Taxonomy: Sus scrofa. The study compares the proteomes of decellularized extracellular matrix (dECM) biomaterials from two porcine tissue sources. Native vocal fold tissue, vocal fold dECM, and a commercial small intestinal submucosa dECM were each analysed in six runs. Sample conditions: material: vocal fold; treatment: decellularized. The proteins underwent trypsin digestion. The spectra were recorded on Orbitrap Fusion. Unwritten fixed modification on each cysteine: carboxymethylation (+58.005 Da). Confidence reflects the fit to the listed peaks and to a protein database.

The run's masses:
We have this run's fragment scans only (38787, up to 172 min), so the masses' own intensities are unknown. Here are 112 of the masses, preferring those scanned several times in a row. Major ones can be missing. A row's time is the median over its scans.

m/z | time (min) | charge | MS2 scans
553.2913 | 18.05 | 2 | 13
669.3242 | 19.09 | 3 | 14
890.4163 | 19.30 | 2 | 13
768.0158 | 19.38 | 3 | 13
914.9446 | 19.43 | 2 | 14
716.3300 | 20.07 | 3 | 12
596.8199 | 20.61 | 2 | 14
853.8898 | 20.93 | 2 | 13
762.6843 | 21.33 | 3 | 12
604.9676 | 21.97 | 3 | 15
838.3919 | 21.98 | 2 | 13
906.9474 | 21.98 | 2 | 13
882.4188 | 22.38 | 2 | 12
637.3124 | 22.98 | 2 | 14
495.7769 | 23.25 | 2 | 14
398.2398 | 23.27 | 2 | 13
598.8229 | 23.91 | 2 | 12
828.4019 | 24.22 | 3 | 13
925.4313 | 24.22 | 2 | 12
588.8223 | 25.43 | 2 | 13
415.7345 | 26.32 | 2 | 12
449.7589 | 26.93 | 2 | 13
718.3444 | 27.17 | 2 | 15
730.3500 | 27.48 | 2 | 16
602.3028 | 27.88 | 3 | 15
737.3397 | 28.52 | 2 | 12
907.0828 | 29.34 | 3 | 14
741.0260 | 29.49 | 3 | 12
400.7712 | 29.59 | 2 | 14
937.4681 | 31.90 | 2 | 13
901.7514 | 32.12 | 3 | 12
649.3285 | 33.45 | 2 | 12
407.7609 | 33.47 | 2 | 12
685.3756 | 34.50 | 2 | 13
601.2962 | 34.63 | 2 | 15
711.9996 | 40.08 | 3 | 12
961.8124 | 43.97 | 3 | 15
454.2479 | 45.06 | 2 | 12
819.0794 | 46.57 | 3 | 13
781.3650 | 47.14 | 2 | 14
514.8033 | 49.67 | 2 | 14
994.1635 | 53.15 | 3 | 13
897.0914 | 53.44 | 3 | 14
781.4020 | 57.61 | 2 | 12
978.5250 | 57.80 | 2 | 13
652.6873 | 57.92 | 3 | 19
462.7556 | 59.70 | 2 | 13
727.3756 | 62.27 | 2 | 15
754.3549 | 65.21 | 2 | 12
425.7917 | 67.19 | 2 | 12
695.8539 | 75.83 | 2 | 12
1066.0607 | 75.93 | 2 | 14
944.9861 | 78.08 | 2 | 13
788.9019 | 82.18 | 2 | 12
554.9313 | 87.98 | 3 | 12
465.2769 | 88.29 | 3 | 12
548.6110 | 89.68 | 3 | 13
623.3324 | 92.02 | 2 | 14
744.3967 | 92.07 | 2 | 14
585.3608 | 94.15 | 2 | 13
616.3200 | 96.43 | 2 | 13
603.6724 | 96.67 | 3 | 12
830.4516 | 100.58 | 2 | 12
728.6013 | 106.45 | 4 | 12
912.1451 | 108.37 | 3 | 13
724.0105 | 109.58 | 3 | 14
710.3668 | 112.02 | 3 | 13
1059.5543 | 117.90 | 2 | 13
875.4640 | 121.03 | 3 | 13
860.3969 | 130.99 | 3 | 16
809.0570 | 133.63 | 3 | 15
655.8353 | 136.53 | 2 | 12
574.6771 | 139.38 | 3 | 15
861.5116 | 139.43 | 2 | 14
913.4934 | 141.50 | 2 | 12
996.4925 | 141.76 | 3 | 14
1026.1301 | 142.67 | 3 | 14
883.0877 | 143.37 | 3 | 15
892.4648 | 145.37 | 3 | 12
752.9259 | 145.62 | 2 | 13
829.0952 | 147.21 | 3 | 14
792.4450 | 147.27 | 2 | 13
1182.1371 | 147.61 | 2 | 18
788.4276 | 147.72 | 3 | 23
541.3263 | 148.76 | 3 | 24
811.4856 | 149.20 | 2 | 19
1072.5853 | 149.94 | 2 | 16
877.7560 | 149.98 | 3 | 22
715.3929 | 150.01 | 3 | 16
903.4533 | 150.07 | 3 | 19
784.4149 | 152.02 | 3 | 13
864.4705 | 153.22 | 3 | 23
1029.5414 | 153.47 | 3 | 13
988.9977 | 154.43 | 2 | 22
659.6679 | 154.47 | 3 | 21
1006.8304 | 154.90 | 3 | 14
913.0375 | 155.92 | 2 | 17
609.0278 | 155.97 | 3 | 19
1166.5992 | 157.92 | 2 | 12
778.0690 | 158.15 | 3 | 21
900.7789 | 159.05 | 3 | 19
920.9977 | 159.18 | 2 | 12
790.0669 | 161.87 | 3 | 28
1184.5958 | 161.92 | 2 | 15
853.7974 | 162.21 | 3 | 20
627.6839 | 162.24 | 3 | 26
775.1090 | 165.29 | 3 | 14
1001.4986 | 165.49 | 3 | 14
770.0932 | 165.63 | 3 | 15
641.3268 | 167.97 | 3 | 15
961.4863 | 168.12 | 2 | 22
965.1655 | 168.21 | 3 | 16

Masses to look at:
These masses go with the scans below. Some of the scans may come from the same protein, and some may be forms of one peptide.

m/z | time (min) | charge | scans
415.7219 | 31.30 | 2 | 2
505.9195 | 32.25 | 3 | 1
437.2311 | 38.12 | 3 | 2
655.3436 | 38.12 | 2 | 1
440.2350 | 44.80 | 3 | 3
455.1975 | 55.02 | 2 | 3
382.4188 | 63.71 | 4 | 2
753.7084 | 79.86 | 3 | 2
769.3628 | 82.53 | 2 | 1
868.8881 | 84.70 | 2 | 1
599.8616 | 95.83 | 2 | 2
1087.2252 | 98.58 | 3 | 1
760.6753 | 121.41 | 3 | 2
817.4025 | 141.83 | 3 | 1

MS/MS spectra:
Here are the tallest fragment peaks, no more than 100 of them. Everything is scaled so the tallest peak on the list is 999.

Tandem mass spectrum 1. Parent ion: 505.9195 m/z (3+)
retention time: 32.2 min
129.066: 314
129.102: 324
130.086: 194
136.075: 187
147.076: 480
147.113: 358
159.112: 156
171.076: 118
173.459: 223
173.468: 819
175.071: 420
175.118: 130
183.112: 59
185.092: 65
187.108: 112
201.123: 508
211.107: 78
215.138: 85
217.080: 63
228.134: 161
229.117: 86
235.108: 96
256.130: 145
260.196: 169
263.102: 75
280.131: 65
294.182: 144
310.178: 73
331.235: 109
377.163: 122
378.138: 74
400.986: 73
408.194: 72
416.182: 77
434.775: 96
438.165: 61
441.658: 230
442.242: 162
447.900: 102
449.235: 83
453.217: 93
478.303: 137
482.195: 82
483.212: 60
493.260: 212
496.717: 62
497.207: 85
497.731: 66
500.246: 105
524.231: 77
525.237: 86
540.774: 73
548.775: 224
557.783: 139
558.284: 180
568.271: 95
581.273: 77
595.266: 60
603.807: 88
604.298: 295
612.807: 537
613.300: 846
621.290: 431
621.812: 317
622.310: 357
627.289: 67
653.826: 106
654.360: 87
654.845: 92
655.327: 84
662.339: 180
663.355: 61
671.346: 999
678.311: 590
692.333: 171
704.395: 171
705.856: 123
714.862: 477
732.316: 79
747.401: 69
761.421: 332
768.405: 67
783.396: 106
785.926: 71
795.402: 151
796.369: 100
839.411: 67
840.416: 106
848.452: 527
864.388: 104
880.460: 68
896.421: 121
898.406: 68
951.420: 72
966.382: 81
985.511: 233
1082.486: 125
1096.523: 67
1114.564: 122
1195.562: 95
Fragment annotation: y1 +K 147.113, y2 +L 260.196, y3 +A 331.235, y4 +F 478.303, y6 +PE 704.395, y7 +G 761.421, y8 +S 848.452, y9 +H 985.511, y9++ 493.260, y10 +E 1114.564, y10++ 557.783, y11++ +Q 621.812, y12++ +V 671.346, y12+++ 447.900, y13++ +S 714.862, b2 +SS 175.071, y1-H2O 129.102, y1-NH3 130.086, y10-H2O++ 548.775, y11-H2O++ 612.807, y11-NH3++ 613.300, y12-H2O++ 662.339, y13-H2O++ 705.856, b3-H2O 256.130, a2 147.076, parent-NH3+++ 500.246, internal SV-CO 159.112, internal SV 187.108, internal VQ 228.134, y10++ isotope 558.284, y11++ isotope 622.310
Likeliest peptide: SSVQEHSGPEFALK - confident, 99%

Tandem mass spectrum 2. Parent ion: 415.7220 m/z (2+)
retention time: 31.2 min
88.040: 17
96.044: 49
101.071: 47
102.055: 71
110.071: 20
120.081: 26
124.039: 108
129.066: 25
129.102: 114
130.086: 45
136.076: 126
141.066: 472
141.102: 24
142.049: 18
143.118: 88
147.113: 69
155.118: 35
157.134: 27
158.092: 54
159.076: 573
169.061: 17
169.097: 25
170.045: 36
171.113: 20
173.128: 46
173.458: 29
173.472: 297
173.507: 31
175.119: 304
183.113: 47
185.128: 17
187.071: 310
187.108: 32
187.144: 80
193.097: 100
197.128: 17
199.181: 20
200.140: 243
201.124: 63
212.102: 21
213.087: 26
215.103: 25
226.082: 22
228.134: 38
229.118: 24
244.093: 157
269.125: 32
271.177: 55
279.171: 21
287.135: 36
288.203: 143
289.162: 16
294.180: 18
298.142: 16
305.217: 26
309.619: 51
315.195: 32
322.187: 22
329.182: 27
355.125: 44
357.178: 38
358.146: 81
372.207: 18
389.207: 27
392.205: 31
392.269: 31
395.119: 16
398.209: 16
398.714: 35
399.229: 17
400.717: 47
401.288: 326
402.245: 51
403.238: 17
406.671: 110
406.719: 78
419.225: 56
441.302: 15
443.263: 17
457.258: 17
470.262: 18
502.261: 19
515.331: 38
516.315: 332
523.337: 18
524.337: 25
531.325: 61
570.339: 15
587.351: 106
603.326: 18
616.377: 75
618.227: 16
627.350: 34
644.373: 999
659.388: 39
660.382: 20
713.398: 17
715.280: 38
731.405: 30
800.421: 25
Fragment annotation: y1 +R 175.119, y2 +L 288.203, y3 +L 401.288, y4 +D 516.315, y5 +A 587.351, y5++ 294.180, y6 +G 644.373, b2 +GE 187.071, b3 +G 244.093, y1-NH3 158.092, y2-NH3 271.177, y6-NH3 627.350, b2-H2O 169.061, b3-H2O 226.082, a2 159.076, parent-H2O++ 406.719, internal GA-CO 101.071, internal GA 129.066, internal DL-CO 201.124, internal DL 229.118, internal GADL 357.178, D immonium 88.040, E immonium 102.055
Likeliest peptide: GEGADLLR - confident, 99%

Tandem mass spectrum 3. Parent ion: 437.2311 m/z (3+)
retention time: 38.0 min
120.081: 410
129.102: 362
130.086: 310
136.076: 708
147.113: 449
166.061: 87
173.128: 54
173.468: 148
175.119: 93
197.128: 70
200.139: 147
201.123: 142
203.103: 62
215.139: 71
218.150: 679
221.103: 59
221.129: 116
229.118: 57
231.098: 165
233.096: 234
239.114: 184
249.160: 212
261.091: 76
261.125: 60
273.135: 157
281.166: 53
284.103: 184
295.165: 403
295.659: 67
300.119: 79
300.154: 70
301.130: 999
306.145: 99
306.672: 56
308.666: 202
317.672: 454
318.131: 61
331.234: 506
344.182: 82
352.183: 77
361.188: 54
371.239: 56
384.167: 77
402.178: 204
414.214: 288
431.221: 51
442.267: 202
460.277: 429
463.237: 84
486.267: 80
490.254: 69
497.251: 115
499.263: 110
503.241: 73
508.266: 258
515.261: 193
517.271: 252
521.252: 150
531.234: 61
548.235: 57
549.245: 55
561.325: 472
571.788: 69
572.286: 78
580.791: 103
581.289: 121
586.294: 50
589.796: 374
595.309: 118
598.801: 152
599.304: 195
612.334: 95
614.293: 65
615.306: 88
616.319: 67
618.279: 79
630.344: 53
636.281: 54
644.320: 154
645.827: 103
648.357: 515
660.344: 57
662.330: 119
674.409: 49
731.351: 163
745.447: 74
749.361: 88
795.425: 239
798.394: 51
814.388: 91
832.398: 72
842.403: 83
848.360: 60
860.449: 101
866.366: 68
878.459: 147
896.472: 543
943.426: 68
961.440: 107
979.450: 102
Fragment annotation: y1 +K 147.113, y2 +A 218.150, y3 +I 331.234, y4 +E 460.277, y5 +T 561.325, y5++ 281.166, y6 +S 648.357, y7 +F 795.425, y8 +T 896.472, y9++ +H 517.271, y10++ +Y 598.801, b3 +LYH 414.214, b4 +T 515.261, b5 +F 662.330, b6 +S 749.361, b8 +TE 979.450, y1-H2O 129.102, y1-NH3 130.086, y2-H2O 200.139, y2-NH3 201.123, y4-H2O 442.267, y6-H2O 630.344, y8-H2O 878.459, y9-H2O++ 508.266, y10-H2O++ 589.796, b4-H2O 497.251, b5-H2O 644.320, b6-H2O 731.351, b7-H2O 832.398, b8-H2O 961.440, a2 249.160, internal TE-CO 203.103, internal HT-H2O 221.103, internal TE 231.098, internal HT 239.114, internal YH-CO 273.135, internal STE-H2O 300.119, internal YH 301.130, internal STE 318.131, internal TEI 344.182, internal YHT-H2O 384.167, internal YHT 402.178, internal YHTF 549.245, F immonium 120.081, Y immonium 136.076, y10++ isotope 599.304
Likeliest peptide: LYHTFSTEIAK - confident, 99%

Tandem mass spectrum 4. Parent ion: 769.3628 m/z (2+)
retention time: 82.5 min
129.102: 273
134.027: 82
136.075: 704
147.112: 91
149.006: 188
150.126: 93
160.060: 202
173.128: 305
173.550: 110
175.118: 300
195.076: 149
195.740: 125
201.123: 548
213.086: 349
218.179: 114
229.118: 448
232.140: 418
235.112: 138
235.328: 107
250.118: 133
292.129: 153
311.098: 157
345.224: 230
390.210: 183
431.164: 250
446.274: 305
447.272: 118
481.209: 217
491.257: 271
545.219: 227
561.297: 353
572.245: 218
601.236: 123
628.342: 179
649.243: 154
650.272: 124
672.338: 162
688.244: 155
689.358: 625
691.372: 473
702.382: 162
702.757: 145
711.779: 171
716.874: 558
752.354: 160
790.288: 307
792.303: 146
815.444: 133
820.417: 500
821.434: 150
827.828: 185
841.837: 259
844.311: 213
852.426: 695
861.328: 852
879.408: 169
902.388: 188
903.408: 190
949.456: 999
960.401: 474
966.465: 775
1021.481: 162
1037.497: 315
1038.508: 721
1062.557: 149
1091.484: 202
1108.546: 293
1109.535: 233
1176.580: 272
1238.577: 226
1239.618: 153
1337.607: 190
Fragment annotation: y1 +R 175.118, y2 +G 232.140, y4 +SA 390.210, y5 +T 491.257, y7 +SI 691.372, y8 +E 820.417, y9 +E 949.456, y11 +NL 1176.580, y12 +C 1337.607, b2 +SL 201.123, a2 173.128
Likeliest peptide: SLCNLEESITSAGR - confident, 99%

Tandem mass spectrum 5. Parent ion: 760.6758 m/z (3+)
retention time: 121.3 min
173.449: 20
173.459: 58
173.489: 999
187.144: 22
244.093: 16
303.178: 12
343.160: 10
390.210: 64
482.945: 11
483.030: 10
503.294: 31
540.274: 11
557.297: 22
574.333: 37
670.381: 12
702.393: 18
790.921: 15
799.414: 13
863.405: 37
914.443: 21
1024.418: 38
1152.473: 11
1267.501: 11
Fragment annotation: y2 +QR 303.178, y3 +S 390.210, y4 +L 503.294, y5 +A 574.333, y6 +Q 702.393, y7 +C 863.405, y8 +C 1024.418, y9 +Q 1152.473, y10 +D 1267.501, b5 557.297, b6 +L 670.381, b7 +E 799.414, b8 +D 914.443, b5-NH3 540.274, a2 187.144, internal DQV 343.160
Likeliest peptide: TLDQVLEDVDQCCQALSQR - confident, 99%

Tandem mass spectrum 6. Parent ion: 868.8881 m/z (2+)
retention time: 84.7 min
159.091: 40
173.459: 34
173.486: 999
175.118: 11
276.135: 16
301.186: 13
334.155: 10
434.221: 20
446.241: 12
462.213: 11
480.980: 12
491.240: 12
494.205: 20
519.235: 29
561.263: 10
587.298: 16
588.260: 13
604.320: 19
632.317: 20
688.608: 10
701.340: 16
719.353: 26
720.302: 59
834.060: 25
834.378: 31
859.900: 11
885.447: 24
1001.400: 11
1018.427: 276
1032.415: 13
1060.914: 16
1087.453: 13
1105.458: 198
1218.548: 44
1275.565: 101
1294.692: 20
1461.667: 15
Fragment annotation: y1 +R 175.118, y4 +GCT 494.205, y6 +PE 720.302, y9 +PSN 1018.427, y10 +S 1105.458, y11 +L 1218.548, y12 +G 1275.565, b3 +AGF 276.135, b4 +W 462.213, b5 +G 519.235, b6 +L 632.317, b7 +S 719.353, y9-NH3 1001.400, y10-H2O 1087.453, b7-H2O 701.340, a4 434.221, a5 491.240, internal FW 334.155, W immonium 159.091
Likeliest peptide: AGFWGLSPSNPEGCTR - confident, 99%

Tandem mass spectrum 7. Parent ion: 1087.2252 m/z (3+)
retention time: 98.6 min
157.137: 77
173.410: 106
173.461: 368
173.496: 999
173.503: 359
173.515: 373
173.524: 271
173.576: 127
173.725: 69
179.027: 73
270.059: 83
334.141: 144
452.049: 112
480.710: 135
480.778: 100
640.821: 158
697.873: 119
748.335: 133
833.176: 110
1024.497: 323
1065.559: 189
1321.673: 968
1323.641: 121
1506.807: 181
Fragment annotation: y10 1024.497, y13 +PVT 1321.673, b12++ 640.821, b14 +LI 1506.807, internal FEG 334.141
Likeliest peptide: LLAEKPPDEASELIFEGVPVTPEPADAEPAK - possible, 60%

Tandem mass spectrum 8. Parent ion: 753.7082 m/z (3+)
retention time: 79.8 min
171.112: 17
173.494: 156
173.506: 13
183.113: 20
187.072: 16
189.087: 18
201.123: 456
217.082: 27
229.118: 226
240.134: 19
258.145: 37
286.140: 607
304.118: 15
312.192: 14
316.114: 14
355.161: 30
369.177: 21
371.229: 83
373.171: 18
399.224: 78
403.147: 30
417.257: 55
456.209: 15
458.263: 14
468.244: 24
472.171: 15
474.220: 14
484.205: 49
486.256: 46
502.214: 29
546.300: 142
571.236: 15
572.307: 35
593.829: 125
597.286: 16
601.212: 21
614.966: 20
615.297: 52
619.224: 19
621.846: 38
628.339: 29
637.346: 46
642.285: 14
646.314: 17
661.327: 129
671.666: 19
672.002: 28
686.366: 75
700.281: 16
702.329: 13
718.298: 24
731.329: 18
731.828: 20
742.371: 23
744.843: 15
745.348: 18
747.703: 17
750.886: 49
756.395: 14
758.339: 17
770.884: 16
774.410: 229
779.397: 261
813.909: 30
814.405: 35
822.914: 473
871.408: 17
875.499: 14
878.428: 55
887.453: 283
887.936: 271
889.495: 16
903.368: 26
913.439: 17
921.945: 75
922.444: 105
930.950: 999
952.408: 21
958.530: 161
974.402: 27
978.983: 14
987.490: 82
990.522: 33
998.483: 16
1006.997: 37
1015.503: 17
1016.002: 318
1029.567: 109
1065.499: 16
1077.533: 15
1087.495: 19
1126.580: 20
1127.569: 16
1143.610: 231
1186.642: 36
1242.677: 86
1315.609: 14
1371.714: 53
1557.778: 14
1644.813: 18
Fragment annotation: y4 417.257, y5 +E 546.300, y6 +D 661.327, y7 +L 774.410, y9 +AI 958.530, y10 +A 1029.567, y11 +N 1143.610, y11++ 572.307, y12 +V 1242.677, y12++ 621.846, y13 +E 1371.714, y13++ 686.366, y14++ +E 750.886, y15 +G 1557.778, y15++ 779.397, y16 +S 1644.813, y16++ 822.914, y18++ +SE 930.950, y19++ +L 987.490, y20++ +G 1016.002, b2 +DL 229.118, b3 +G 286.140, b4 +L 399.224, b5 +S 486.256, b6 +E 615.297, b7 +S 702.329, y7-H2O 756.395, y11-NH3 1126.580, y14-NH3++ 742.371, y15-NH3++ 770.884, y16-H2O++ 813.909, y16-NH3++ 814.405, y17-H2O++ 878.428, y18-H2O++ 921.945, y18-NH3++ 922.444, y19-NH3++ 978.983, y20-H2O++ 1006.997, b5-H2O 468.244, b6-H2O 597.286, a2 201.123, a3 258.145, a4 371.229, a5 458.263, parent-H2O+++ 747.703, internal LG 171.112, internal GE 187.072, internal SE-CO 189.087, internal SE 217.082, internal GEE 316.114, internal ESGE 403.147
Likeliest peptide: DLGLSESGEEVNAAILDEGGRK - confident, 99%

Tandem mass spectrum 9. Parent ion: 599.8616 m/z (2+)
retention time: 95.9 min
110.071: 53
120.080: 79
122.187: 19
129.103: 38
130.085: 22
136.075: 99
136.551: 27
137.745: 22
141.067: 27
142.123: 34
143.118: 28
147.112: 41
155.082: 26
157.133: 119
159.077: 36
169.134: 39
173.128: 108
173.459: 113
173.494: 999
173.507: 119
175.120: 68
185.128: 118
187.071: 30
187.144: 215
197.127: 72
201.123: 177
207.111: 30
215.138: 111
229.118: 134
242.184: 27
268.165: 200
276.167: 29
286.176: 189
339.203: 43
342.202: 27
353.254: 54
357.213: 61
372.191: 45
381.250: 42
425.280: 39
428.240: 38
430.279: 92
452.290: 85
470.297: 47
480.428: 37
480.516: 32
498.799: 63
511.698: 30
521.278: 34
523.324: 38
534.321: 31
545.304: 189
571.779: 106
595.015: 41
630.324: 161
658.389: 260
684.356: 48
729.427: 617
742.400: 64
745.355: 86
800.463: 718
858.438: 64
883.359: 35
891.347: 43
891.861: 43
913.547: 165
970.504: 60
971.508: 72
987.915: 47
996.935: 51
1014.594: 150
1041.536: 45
Fragment annotation: y1 +R 175.120, y4 +ALA 430.279, y5 +D 545.304, y6 +L 658.389, y7 +A 729.427, y8 +A 800.463, y9 +L 913.547, y10 +T 1014.594, b2 +LA 185.128, b3 +T 286.176, b5 +LA 470.297, y10-H2O++ 498.799, b3-H2O 268.165, b4-H2O 381.250, b5-H2O 452.290, b6-H2O 523.324, a2 157.133, internal DA-CO 159.077, internal DA 187.071, internal TL-CO 187.144, internal TL-H2O 197.127, internal LD-CO 201.123, internal TL 215.138, internal LD 229.118, internal ATLA 357.213
Likeliest peptide: LATLAALDALAR - confident, 99%

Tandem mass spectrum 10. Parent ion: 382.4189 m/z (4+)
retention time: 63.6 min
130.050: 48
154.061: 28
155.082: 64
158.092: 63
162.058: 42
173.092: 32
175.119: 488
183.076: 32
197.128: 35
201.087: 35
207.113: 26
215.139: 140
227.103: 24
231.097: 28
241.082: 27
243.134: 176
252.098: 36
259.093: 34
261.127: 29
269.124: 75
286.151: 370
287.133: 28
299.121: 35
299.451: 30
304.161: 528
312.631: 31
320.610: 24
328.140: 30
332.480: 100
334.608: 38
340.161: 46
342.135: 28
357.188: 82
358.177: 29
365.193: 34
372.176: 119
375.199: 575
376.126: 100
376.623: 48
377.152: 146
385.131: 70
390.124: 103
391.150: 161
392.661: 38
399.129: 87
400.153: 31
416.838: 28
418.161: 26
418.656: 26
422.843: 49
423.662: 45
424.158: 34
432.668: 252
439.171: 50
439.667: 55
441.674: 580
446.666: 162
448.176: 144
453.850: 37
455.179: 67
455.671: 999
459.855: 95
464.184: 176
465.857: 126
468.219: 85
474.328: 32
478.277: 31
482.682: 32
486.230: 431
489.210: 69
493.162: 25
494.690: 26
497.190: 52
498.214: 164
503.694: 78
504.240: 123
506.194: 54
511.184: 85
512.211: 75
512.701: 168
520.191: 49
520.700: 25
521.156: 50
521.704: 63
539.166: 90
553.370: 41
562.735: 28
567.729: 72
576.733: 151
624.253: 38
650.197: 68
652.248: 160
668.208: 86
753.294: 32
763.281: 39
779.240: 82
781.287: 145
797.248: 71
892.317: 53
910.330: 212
Fragment annotation: no assignments
Likeliest peptide: unknown

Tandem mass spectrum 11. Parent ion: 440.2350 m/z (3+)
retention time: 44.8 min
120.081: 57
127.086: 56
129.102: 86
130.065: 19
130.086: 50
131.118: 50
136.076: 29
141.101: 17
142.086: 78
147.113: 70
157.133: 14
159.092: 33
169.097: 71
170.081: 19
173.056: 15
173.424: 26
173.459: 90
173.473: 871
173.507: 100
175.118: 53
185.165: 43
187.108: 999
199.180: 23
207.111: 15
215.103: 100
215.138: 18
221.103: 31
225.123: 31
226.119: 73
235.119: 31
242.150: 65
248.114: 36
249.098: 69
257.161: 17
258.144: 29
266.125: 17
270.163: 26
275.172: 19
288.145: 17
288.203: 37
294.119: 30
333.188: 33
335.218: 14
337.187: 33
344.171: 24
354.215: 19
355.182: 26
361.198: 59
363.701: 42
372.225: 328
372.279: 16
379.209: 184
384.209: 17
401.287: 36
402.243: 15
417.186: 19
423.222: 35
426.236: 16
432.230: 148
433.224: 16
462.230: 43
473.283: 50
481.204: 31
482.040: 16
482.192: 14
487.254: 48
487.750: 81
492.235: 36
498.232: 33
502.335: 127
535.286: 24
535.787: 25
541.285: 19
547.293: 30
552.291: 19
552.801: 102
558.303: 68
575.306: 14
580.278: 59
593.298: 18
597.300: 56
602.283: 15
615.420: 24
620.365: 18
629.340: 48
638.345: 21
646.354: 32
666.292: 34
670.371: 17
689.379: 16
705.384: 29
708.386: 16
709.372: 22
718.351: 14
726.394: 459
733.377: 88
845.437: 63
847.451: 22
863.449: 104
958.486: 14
Fragment annotation: y1 +K 147.113, y2 +Q 275.172, y3 +P 372.225, y4 +W 558.303, y5 +A 629.340, y6 +P 726.394, y6++ 363.701, y7 +H 863.449, y7++ 432.230, y9++ +LQ 552.801, b2 +DV 215.103, b5 +LQH 593.298, y1-H2O 129.102, y1-NH3 130.086, y2-H2O 257.161, y2-NH3 258.144, y3-H2O 354.215, y6-NH3 709.372, y8-NH3++ 487.750, a2 187.108, internal PA-CO 141.101, internal PA 169.097, internal PQ 226.119, internal HP 235.119, internal LQ 242.150, internal QH 266.125, internal LQH 379.209, internal HPAW 492.235, W immonium 159.092
Likeliest peptide: DVLQHPAWPQK - confident, 99%

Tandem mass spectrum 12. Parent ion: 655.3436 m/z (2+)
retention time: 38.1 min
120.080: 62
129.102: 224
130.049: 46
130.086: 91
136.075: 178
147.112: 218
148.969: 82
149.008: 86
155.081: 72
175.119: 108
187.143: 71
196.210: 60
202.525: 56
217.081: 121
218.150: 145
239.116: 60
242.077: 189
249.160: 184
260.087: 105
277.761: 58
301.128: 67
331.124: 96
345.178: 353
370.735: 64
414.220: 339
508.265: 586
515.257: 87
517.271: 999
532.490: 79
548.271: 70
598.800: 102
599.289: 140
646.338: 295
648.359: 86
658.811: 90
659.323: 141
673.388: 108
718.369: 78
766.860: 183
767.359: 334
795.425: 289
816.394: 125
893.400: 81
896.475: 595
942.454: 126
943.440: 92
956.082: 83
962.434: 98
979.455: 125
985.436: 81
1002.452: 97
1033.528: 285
The same neutral mass as scan 3, in a different charge state and at about the same time. The peaks in common include scan 3's b8, y1, y2, y6, y7, y8, y9++ and y10++.
Fragment annotation: y1 +K 147.112, y2 +A 218.150, y6 648.359, y7 +F 795.425, y8 +T 896.475, y9 +H 1033.528, y9++ 517.271, y10++ +Y 598.800, b3 +LYH 414.220, b4 +T 515.257, b8 979.455, y1-H2O 129.102, y1-NH3 130.086, y9-H2O++ 508.265, a2 249.160, parent-H2O++ 646.338, internal HT 239.116, internal YH 301.128, F immonium 120.080, Y immonium 136.075
Likeliest peptide: LYHTFSTEIAK - confident, 99%

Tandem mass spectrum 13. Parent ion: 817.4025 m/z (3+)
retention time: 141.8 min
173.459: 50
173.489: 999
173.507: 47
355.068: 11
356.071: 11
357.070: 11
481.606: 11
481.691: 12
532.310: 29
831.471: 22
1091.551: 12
Fragment annotation: y5 532.310, y7 +WL 831.471, y9 +CV 1091.551
Likeliest peptide: AAEGGLASPEFSELCVWLGSQIK - possible, 60%

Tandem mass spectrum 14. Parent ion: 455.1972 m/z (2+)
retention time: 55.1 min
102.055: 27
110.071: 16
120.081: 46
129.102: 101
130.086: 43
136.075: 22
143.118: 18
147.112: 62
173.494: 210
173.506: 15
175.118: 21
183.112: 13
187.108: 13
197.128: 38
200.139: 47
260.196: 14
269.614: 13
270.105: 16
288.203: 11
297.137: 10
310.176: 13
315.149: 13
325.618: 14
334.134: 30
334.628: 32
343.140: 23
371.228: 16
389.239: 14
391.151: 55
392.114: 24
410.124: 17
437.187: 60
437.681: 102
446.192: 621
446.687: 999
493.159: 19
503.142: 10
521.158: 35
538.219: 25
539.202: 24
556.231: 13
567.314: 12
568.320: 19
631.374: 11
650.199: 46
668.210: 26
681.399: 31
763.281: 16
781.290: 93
Fragment annotation: y1 +K 147.112, y2 +I 260.196, y3 +E 389.239, b3 +(+42.01)-M(+15.99)SD 392.114, b4 +E 521.158, b5 +E 650.199, b6 +I 763.281, y1-H2O 129.102, y1-NH3 130.086, y3-H2O 371.228, b4-H2O 503.142, a4 493.159, parent-H2O++ 446.192, parent-NH3++ 446.687, E immonium 102.055
Likeliest peptide: (+42.01)-M(+15.99)SDEEIK - probable, 95%

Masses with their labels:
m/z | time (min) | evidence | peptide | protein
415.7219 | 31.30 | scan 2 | GEGADLLR | Caveolae associated protein 1 (A0A8D1CV09)
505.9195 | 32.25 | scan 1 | SSVQEHSGPEFALK | COQ3
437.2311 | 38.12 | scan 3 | LYHTFSTEIAK | Protein disulfide-isomerase (A0A8D0U721)
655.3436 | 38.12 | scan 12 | LYHTFSTEIAK | Protein disulfide-isomerase (A0A8D0U721)
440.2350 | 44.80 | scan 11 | DVLQHPAWPQK | COL18A1
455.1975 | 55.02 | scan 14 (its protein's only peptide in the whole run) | (+42.01)-M(+15.99)SDEEIK | BRCA1-associated protein (A0A8D0IV69) (rests on one peptide)
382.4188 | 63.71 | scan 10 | unlabelled | -
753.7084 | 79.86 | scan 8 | DLGLSESGEEVNAAILDEGGRK | Protein disulfide-isomerase (A0A8D0U721)
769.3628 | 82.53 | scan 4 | SLCNLEESITSAGR | Family with sequence similarity 98 member B (A0A4X1UNC7)
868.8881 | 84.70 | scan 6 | AGFWGLSPSNPEGCTR | Laminin subunit alpha-5 (A0A480YRQ6)
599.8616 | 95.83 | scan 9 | LATLAALDALAR | CAND2
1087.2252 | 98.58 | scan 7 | LLAEKPPDEASELIFEGVPVTPEPADAEPAK (uncertain) | MYLK2, if the peptide is right
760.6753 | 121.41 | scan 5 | TLDQVLEDVDQCCQALSQR | MTX2
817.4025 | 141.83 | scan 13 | AAEGGLASPEFSELCVWLGSQIK (uncertain) | Family with sequence similarity 98 member B (A0A4X1UNC7), if the peptide is right

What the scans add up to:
- Scans 3, 8 and 12: 2 peptides of Protein disulfide-isomerase (A0A8D0U721). These scans cover residues 382-392 and 510-531 of its 691 residues.